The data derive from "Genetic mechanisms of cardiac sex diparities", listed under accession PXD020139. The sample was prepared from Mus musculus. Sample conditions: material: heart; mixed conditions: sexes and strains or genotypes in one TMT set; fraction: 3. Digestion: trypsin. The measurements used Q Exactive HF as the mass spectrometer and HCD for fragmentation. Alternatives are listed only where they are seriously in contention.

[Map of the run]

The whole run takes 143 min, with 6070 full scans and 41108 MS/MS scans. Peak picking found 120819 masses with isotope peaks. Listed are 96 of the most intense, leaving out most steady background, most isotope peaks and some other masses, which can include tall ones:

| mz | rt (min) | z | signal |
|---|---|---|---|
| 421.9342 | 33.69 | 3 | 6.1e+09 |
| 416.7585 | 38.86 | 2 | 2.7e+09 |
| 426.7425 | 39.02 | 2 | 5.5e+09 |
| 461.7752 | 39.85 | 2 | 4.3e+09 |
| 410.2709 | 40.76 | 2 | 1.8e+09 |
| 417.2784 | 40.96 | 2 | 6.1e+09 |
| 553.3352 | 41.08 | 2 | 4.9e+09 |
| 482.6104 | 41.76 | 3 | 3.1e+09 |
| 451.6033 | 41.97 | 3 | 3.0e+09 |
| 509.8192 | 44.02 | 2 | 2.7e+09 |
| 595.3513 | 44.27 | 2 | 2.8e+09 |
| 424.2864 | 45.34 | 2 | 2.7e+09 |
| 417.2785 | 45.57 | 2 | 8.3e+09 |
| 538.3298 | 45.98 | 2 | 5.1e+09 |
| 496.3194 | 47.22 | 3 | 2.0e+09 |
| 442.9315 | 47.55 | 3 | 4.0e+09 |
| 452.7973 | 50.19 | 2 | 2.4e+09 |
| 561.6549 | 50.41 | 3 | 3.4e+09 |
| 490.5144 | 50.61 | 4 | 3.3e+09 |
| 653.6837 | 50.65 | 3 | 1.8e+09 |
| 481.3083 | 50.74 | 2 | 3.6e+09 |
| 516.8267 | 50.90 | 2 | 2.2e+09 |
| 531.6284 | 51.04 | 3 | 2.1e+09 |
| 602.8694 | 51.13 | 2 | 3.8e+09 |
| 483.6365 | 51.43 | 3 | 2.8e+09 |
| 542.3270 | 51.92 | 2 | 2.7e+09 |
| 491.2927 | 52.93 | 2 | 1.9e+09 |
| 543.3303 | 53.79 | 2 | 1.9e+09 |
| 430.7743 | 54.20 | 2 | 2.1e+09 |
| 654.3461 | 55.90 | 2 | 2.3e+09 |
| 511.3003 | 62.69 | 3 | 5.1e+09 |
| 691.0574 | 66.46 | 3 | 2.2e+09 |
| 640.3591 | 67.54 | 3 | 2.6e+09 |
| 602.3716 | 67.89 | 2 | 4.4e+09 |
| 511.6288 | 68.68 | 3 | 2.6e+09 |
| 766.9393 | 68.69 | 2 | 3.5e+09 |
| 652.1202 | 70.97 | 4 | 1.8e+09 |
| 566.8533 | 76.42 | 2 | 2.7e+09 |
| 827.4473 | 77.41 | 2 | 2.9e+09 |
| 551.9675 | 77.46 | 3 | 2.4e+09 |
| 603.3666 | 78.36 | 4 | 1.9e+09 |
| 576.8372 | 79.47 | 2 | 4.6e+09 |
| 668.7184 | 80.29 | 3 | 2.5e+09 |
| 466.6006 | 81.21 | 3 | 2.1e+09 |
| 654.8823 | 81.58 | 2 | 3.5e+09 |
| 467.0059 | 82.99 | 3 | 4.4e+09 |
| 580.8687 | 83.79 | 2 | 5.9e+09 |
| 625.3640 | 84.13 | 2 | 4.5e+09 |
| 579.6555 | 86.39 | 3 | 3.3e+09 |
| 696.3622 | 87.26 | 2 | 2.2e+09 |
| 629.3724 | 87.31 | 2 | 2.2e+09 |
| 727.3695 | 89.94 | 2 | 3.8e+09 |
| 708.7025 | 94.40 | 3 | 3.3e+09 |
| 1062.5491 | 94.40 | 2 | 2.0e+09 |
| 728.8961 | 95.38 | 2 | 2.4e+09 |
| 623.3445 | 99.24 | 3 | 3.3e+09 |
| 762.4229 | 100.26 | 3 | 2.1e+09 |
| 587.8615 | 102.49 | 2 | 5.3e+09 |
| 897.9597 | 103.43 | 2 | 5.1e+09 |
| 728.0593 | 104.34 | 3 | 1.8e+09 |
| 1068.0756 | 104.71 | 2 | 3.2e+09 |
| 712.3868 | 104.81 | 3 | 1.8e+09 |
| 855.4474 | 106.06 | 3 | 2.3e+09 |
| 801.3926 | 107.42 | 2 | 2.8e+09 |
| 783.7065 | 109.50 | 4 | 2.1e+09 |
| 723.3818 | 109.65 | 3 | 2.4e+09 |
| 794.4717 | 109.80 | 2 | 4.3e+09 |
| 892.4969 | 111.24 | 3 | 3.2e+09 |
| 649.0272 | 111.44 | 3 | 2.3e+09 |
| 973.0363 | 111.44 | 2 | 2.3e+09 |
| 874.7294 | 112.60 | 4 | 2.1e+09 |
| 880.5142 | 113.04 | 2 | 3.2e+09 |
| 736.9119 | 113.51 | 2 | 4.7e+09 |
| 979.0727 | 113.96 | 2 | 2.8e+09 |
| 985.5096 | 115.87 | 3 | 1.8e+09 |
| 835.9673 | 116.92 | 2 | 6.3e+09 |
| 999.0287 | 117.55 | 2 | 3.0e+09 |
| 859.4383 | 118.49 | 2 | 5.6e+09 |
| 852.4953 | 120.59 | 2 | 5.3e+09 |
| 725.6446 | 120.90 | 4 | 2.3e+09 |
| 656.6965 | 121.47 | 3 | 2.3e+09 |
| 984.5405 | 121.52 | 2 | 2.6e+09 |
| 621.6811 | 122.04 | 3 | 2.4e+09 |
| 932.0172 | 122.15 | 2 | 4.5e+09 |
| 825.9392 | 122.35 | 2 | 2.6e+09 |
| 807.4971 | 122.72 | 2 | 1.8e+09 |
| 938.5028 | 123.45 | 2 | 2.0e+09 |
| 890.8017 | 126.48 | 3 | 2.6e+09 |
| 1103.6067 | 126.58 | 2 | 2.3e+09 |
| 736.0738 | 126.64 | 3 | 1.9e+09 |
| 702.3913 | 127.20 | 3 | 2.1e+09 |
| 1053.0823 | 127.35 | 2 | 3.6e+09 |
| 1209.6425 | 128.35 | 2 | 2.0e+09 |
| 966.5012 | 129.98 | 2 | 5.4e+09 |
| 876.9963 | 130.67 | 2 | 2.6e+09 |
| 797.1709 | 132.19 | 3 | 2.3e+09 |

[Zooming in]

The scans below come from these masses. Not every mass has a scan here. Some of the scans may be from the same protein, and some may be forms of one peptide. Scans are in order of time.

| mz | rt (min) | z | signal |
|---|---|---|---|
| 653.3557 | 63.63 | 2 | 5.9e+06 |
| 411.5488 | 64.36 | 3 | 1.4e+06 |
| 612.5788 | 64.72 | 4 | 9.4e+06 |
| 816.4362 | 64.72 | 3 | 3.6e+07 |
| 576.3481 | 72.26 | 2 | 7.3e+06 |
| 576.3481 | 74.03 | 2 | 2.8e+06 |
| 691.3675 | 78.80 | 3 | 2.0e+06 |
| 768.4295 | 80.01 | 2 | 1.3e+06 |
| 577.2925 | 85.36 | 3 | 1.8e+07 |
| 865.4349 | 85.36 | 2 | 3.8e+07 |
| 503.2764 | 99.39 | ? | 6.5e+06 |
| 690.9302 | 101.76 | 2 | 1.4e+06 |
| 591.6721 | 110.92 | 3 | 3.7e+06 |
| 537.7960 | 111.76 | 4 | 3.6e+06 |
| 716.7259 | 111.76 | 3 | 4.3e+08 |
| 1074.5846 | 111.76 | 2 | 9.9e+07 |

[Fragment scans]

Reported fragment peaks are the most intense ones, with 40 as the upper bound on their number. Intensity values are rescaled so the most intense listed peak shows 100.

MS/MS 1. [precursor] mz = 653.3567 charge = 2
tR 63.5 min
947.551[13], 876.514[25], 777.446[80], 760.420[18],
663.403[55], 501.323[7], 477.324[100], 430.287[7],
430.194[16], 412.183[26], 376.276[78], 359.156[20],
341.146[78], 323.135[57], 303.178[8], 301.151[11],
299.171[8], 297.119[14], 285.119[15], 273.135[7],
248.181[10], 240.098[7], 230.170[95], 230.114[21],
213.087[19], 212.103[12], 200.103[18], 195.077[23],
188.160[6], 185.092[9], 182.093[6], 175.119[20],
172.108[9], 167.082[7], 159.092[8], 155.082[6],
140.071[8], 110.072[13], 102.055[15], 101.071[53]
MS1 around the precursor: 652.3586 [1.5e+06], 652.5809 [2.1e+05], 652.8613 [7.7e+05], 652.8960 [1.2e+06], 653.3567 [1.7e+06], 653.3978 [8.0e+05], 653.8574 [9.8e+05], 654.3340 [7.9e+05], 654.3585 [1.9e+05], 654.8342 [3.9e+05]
Best hit: ETQAVNWTK[TMT6plex] (confidence 0.99)
From: Titin (Ttn, A2ASS6)
Annotation: 376.28 (y1), 477.32 (y2), 663.40 (y3), 777.45 (y4), 876.51 (y5), 947.55 (y6), 359.16 (b3), 430.19 (b4), 760.42 (y4-NH3), 213.09 (b2-H2O), 341.15 (b3-H2O), 412.18 (b4-H2O), 102.06 (a1), 172.11 (QA-CO internal), 200.10 (QA internal), 212.10 (TQ-H2O internal), 230.11 (TQ internal), 299.17 (QAV internal), 301.15 (TQA internal), 101.07 (imm(Q)), 159.09 (imm(W)), 230.17 (tag ion)

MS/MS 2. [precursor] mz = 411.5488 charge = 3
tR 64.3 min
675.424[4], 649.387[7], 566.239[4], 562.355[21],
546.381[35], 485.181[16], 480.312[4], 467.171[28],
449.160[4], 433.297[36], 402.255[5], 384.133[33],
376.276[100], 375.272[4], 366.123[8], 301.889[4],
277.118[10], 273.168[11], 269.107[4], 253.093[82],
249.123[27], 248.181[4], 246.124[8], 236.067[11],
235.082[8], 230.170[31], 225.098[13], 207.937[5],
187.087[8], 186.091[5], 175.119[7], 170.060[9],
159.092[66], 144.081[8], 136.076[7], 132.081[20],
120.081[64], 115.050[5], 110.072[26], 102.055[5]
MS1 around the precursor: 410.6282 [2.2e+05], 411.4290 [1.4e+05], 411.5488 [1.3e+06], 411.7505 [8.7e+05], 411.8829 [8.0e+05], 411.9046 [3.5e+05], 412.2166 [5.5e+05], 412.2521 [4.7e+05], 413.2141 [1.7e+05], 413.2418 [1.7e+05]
Best hit: DHMTVSWK[TMT6plex] (confidence 0.99)
From: Titin (Ttn, A2ASS6)
Annotation: 376.28 (y1), 562.36 (y2), 649.39 (y3), 253.09 (b2), 384.13 (b3), 485.18 (b4), 273.17 (y2-NH3++), 235.08 (b2-H2O), 366.12 (b3-H2O), 467.17 (b4-H2O), 566.24 (b5-H2O), 225.10 (a2), 269.11 (HM internal), 110.07 (imm(H)), 159.09 (imm(W)), 230.17 (tag ion)

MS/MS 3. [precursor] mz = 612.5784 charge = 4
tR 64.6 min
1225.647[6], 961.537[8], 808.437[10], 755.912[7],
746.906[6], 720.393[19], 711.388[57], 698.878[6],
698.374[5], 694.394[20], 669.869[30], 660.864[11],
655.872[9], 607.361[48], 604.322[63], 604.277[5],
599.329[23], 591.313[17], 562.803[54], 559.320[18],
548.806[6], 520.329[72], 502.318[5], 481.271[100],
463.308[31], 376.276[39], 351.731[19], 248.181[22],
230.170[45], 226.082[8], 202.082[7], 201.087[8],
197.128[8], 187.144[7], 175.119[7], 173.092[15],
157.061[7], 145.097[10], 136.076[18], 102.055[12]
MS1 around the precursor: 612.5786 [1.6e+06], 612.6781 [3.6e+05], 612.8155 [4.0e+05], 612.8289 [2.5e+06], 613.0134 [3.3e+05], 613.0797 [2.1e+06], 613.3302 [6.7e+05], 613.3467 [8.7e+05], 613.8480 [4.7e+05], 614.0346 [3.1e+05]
Best hit: [TMT6plex]-K[TMT6plex]DSGDYTITAENSSGSK[TMT6plex] (confidence 0.99)
From: Titin (Ttn, A2ASS6)
Annotation: 376.28 (y1), 463.31 (y2), 520.33 (y3), 607.36 (y4), 694.39 (y5), 808.44 (y6), 351.73 (b2++), 961.54 (b5), 481.27 (b5++), 562.80 (b6++), 1225.65 (b7), 669.87 (b8++), 720.39 (b9++), 755.91 (b10++), 502.32 (y3-H2O), 604.32 (b7-H2O++), 660.86 (b8-H2O++), 711.39 (b9-H2O++), 746.91 (b10-H2O++), 145.10 (TA-CO internal), 173.09 (TA internal), 201.09 (AE internal), 202.08 (NS internal), 102.06 (imm(E)), 136.08 (imm(Y)), 230.17 (tag ion)

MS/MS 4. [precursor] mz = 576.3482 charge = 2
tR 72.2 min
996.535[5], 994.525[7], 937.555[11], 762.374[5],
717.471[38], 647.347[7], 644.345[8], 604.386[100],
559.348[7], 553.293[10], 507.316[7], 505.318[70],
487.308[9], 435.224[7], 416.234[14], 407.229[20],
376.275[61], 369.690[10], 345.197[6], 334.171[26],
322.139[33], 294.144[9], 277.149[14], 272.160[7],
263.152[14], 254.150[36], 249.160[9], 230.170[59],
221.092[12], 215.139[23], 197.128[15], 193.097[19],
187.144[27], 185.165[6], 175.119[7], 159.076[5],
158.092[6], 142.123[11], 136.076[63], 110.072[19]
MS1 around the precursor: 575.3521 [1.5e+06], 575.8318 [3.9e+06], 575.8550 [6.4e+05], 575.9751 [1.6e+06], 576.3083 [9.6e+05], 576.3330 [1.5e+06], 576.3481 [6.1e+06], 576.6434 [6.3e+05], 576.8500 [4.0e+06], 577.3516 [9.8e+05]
Best hit: LTGYIVEK[TMT6plex] (confidence 0.35); or ITGYLVEK[TMT6plex] (confidence 0.30); or ITGYIVEK[TMT6plex] (confidence 0.30)
Mass alone cannot separate the I and L versions.
From: Titin (Ttn, A2ASS6)
Annotation (best match): 376.28 (y1), 505.32 (y2), 604.39 (y3), 717.47 (y4), 937.56 (y6), 215.14 (b2), 272.16 (b3), 435.22 (b4), 487.31 (y2-H2O), 197.13 (b2-H2O), 254.15 (b3-H2O), 187.14 (a2), 407.23 (a4), 159.08 (TG internal), 193.10 (GY-CO internal), 221.09 (GY internal), 322.14 (TGY internal), 136.08 (imm(Y)), 230.17 (tag ion)

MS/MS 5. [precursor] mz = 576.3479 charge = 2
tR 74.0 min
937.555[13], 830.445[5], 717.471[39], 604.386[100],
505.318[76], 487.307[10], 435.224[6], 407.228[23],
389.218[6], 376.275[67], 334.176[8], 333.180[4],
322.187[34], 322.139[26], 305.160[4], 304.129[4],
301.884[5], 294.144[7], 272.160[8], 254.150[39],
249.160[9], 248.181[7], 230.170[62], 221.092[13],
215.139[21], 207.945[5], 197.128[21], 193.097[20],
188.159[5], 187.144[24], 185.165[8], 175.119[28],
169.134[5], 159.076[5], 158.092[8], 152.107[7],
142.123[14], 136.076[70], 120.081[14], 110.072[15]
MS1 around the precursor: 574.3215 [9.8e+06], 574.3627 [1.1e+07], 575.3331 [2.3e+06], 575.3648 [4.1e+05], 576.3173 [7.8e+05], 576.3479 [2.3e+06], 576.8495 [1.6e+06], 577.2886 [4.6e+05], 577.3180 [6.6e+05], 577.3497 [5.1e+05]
Best hit: LTGYIVEK[TMT6plex] (confidence 0.35); or ITGYLVEK[TMT6plex] (confidence 0.30); or ITGYIVEK[TMT6plex] (confidence 0.30)
Mass alone cannot separate the I and L versions.
From: Titin (Ttn, A2ASS6)
Annotation (best match): 376.28 (y1), 505.32 (y2), 604.39 (y3), 717.47 (y4), 937.56 (y6), 215.14 (b2), 272.16 (b3), 435.22 (b4), 487.31 (y2-H2O), 197.13 (b2-H2O), 254.15 (b3-H2O), 187.14 (a2), 407.23 (a4), 159.08 (TG internal), 193.10 (GY-CO internal), 221.09 (GY internal), 304.13 (TGY-H2O internal), 322.14 (TGY internal), 334.18 (GYI internal), 136.08 (imm(Y)), 230.17 (tag ion)

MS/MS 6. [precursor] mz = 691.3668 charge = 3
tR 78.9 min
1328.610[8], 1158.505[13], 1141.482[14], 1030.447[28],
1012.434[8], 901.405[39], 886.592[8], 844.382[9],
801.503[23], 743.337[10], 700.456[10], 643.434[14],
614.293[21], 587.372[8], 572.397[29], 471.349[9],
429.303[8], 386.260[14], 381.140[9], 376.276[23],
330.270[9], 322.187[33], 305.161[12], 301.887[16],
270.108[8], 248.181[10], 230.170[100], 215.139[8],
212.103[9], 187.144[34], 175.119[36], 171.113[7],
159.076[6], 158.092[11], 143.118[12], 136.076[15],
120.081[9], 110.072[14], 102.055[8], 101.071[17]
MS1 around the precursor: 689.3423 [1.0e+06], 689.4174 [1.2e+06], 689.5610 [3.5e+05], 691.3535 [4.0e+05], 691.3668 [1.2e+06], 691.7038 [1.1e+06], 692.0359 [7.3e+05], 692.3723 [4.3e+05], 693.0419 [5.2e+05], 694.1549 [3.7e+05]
Best hit: TLK[TMT6plex]ATGLQEGTEYEFR (confidence 0.99)
From: Titin (Ttn, A2ASS6)
Annotation: 175.12 (y1), 322.19 (y2), 614.29 (y4), 743.34 (y5), 844.38 (y6), 901.41 (y7), 1030.45 (y8), 1158.51 (y9), 1328.61 (y11), 215.14 (b2), 572.40 (b3), 643.43 (b4), 801.50 (b6), 158.09 (y1-NH3), 305.16 (y2-NH3), 1012.43 (y8-H2O), 1141.48 (y9-NH3), 187.14 (a2), 143.12 (GL-CO internal), 159.08 (TG internal), 171.11 (GL internal), 429.30 (K[TMT6plex]A internal), 471.35 (LK[TMT6plex] internal), 587.37 (K[TMT6plex]ATG internal), 101.07 (imm(Q)), 102.06 (imm(E)), 120.08 (imm(F)), 136.08 (imm(Y)), 230.17 (tag ion)

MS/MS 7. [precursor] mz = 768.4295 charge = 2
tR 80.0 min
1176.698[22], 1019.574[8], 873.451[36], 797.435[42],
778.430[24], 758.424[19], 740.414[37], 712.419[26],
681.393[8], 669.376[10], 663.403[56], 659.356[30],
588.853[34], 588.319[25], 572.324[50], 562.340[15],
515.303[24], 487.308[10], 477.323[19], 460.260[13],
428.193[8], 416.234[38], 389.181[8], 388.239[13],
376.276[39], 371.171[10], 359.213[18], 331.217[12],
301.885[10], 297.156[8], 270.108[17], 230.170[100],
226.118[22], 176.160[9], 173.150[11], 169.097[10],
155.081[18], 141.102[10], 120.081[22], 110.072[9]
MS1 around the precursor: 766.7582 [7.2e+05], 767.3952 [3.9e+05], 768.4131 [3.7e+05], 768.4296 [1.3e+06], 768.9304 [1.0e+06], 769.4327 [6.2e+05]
Compared with scan 1, this peptide measures about 230.15 Da heavier. The peaks in common include that scan's y1, y2 and y3.
Best hit: [TMT6plex]-ETQAVN[Deamidated]WTK[TMT6plex] (confidence 0.99)
From: Titin (Ttn, A2ASS6)
Annotation: 376.28 (y1), 477.32 (y2), 663.40 (y3), 778.43 (y4), 359.21 (b1), 460.26 (b2), 588.32 (b3), 659.36 (b4), 758.42 (b5), 873.45 (b6), 740.41 (b5-H2O), 331.22 (a1), 230.17 (tag ion)

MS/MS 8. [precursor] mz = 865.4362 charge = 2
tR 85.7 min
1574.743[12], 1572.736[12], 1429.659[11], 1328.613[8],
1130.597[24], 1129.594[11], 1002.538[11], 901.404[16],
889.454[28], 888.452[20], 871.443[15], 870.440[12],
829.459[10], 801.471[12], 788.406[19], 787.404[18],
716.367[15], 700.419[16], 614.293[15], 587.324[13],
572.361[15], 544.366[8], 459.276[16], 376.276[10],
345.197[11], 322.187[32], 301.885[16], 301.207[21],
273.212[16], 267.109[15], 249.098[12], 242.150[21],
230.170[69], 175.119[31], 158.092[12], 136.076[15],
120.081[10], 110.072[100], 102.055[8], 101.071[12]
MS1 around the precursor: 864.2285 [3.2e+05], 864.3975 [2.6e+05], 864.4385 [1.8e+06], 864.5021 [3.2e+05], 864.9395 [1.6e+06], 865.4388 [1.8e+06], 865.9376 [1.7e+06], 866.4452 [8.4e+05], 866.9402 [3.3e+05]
Relative to scan 6, the neutral mass is about 342.22 Da lighter. Recurring here: that scan's y1, y2, y4, y7 and y11. Shifted by that mass: that scan's b4 to 301.21 (b1 here), b6 to 459.28 (b3 here).
Best hit: [TMT6plex]-ATGLQEGTEYEFR (confidence 0.99)
From: Titin (Ttn, A2ASS6)
Annotation: 175.12 (y1), 322.19 (y2), 614.29 (y4), 901.40 (y7), 1328.61 (y11), 1429.66 (y12), 301.21 (b1), 459.28 (b3), 572.36 (b4), 700.42 (b5), 829.46 (b6), 158.09 (y1-NH3), 273.21 (a1), 544.37 (a4), 801.47 (a6), 101.07 (imm(Q)), 102.06 (imm(E)), 120.08 (imm(F)), 136.08 (imm(Y)), 230.17 (tag ion)

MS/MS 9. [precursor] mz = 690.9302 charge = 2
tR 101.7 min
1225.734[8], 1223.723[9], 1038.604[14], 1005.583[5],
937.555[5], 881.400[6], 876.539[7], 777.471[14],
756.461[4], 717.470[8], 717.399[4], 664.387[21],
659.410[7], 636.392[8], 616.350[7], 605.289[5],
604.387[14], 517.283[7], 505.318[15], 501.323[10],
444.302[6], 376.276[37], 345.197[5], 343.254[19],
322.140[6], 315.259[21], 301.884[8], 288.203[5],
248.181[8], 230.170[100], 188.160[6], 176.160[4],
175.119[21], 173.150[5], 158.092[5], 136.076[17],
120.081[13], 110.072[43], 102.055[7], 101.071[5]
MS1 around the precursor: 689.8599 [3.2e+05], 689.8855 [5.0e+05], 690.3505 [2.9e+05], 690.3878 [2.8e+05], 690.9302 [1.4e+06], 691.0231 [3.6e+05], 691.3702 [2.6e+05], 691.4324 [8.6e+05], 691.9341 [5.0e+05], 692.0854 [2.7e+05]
Best hit: [TMT6plex]-LTGYIVEK[TMT6plex] (confidence 0.35); or [TMT6plex]-ITGYLVEK[TMT6plex] (confidence 0.30); or [TMT6plex]-ITGYIVEK[TMT6plex] (confidence 0.30)
Mass alone cannot separate the I and L versions.
From: Titin (Ttn, A2ASS6)
Annotation (best match): 376.28 (y1), 505.32 (y2), 604.39 (y3), 717.47 (y4), 937.56 (y6), 1038.60 (y7), 343.25 (b1), 444.30 (b2), 501.32 (b3), 664.39 (b4), 777.47 (b5), 876.54 (b6), 1005.58 (b7), 315.26 (a1), 636.39 (a4), 322.14 (TGY internal), 102.06 (imm(E)), 136.08 (imm(Y)), 230.17 (tag ion)

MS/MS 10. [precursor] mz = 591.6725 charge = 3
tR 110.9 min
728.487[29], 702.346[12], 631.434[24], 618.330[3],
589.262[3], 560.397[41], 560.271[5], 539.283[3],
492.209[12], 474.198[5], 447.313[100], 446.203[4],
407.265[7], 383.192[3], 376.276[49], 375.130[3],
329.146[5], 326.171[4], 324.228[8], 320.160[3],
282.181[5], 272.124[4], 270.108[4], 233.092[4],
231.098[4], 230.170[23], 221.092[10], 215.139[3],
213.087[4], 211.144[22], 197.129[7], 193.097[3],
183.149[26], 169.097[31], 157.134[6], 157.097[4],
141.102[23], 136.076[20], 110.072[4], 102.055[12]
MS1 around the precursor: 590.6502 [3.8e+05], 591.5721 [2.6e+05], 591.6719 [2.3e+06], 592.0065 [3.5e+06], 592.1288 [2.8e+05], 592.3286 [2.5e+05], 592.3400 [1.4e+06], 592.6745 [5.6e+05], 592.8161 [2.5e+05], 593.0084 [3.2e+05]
Best hit: YGVGDPILTEPAIAK[TMT6plex] (confidence 0.99)
From: Titin (Ttn, A2ASS6)
Annotation: 376.28 (y1), 447.31 (y2), 560.40 (y3), 631.43 (y4), 728.49 (y5), 221.09 (b2), 320.16 (b3), 492.21 (b5), 589.26 (b6), 702.35 (b7), 474.20 (b5-H2O), 193.10 (a2), 141.10 (PA-CO internal), 157.10 (GV internal), 169.10 (PA internal), 183.15 (PI-CO internal), 197.13 (LT-H2O internal), 211.14 (PI internal), 213.09 (DP internal), 215.14 (LT internal), 231.10 (TE internal), 270.11 (GDP internal), 272.12 (VGD internal), 282.18 (PAI internal), 324.23 (PIL internal), 326.17 (DPI internal), 329.15 (GVGD internal), 383.19 (GDPI internal), 102.06 (imm(E)), 136.08 (imm(Y)), 230.17 (tag ion)

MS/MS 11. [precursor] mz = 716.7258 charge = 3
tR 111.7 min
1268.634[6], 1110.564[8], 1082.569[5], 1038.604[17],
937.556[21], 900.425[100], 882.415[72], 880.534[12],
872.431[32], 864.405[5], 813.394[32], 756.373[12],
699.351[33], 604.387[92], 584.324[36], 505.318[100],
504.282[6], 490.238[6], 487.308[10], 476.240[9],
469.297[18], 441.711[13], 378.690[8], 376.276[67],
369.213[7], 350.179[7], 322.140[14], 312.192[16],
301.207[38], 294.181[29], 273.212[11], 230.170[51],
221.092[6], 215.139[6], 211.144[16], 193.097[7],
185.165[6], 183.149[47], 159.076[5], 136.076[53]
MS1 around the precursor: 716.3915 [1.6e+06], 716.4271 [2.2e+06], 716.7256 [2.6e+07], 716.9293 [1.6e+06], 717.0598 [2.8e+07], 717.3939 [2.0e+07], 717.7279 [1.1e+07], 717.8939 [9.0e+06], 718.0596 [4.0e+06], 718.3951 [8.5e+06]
Best hit: [TMT6plex]-APADDGGSPITGYLVEK[TMT6plex] (confidence 0.99)
From: Titin (Ttn, A2ASS6)
Annotation: 376.28 (y1), 505.32 (y2), 604.39 (y3), 880.53 (y5), 937.56 (y6), 1038.60 (y7), 301.21 (b1), 469.30 (b3), 584.32 (b4), 699.35 (b5), 756.37 (b6), 813.39 (b7), 900.43 (b8), 1110.56 (b10), 1268.63 (b12), 487.31 (y2-H2O), 294.18 (y3-NH3++), 882.42 (b8-H2O), 273.21 (a1), 872.43 (a8), 1082.57 (a10), 159.08 (TG internal), 183.15 (PI-CO internal), 193.10 (GY-CO internal), 211.14 (PI internal), 215.14 (IT internal), 221.09 (GY internal), 312.19 (PIT internal), 322.14 (TGY internal), 369.21 (PITG internal), 136.08 (imm(Y)), 230.17 (tag ion)

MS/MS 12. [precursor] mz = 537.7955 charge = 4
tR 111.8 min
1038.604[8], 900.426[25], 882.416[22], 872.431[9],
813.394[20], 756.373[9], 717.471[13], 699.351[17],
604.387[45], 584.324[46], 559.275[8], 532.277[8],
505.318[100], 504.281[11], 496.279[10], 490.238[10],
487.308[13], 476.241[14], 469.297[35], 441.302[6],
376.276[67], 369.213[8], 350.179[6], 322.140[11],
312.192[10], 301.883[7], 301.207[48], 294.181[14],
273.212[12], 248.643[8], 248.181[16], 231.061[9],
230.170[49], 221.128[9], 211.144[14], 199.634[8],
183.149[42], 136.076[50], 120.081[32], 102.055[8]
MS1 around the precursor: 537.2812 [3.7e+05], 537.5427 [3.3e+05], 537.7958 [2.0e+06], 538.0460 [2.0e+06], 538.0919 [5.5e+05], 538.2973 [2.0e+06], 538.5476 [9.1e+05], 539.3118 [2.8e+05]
Same neutral mass as scan 11, at another charge and at about the same time. Shared peaks include that scan's b5, b6, b7, b8, y1, y2, y3 and y7.
Best hit: [TMT6plex]-APADDGGSPITGYLVEK[TMT6plex] (confidence 0.99)
From: Titin (Ttn, A2ASS6)
Annotation: 376.28 (y1), 505.32 (y2), 604.39 (y3), 717.47 (y4), 1038.60 (y7), 301.21 (b1), 469.30 (b3), 584.32 (b4), 699.35 (b5), 756.37 (b6), 813.39 (b7), 900.43 (b8), 487.31 (y2-H2O), 294.18 (y3-NH3++), 882.42 (b8-H2O), 273.21 (a1), 441.30 (a3), 872.43 (a8), 183.15 (PI-CO internal), 211.14 (PI internal), 231.06 (DD internal), 312.19 (PIT internal), 322.14 (TGY internal), 369.21 (PITG internal), 532.28 (PITGY internal), 102.06 (imm(E)), 136.08 (imm(Y)), 230.17 (tag ion)

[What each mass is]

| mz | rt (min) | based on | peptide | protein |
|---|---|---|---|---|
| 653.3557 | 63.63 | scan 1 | ETQAVNWTK[TMT6plex] | Ttn |
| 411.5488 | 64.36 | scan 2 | DHMTVSWK[TMT6plex] | Ttn |
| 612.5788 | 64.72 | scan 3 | [TMT6plex]-K[TMT6plex]DSGDYTITAENSSGSK[TMT6plex] | Ttn |
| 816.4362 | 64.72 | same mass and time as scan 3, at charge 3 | [TMT6plex]-K[TMT6plex]DSGDYTITAENSSGSK[TMT6plex] | Ttn |
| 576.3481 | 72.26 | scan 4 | LTGYIVEK[TMT6plex] (I or L uncertain) | Ttn |
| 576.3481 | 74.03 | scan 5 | LTGYIVEK[TMT6plex] (I or L uncertain) | Ttn |
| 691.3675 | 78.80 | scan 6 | TLK[TMT6plex]ATGLQEGTEYEFR | Ttn |
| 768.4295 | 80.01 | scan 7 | [TMT6plex]-ETQAVN[Deamidated]WTK[TMT6plex] | Ttn |
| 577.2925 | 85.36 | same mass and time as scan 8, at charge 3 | [TMT6plex]-ATGLQEGTEYEFR | Ttn |
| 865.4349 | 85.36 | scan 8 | [TMT6plex]-ATGLQEGTEYEFR | Ttn |
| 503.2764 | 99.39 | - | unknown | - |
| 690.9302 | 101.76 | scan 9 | [TMT6plex]-LTGYIVEK[TMT6plex] (I or L uncertain) | Ttn |
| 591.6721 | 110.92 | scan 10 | YGVGDPILTEPAIAK[TMT6plex] | Ttn |
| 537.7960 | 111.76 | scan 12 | [TMT6plex]-APADDGGSPITGYLVEK[TMT6plex] | Ttn |
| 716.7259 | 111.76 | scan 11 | [TMT6plex]-APADDGGSPITGYLVEK[TMT6plex] | Ttn |
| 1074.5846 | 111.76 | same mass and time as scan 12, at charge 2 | [TMT6plex]-APADDGGSPITGYLVEK[TMT6plex] | Ttn |

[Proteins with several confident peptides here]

- Scans 1, 2, 3, 4, 5, 6, 7, 8, 9, 10, 11 and 12: 8 peptides of Titin (Ttn, A2ASS6). These scans cover residues 21150-21166, 21257-21271, 21291-21315, 21317-21325 and 21335-21350 of its 35213 residues.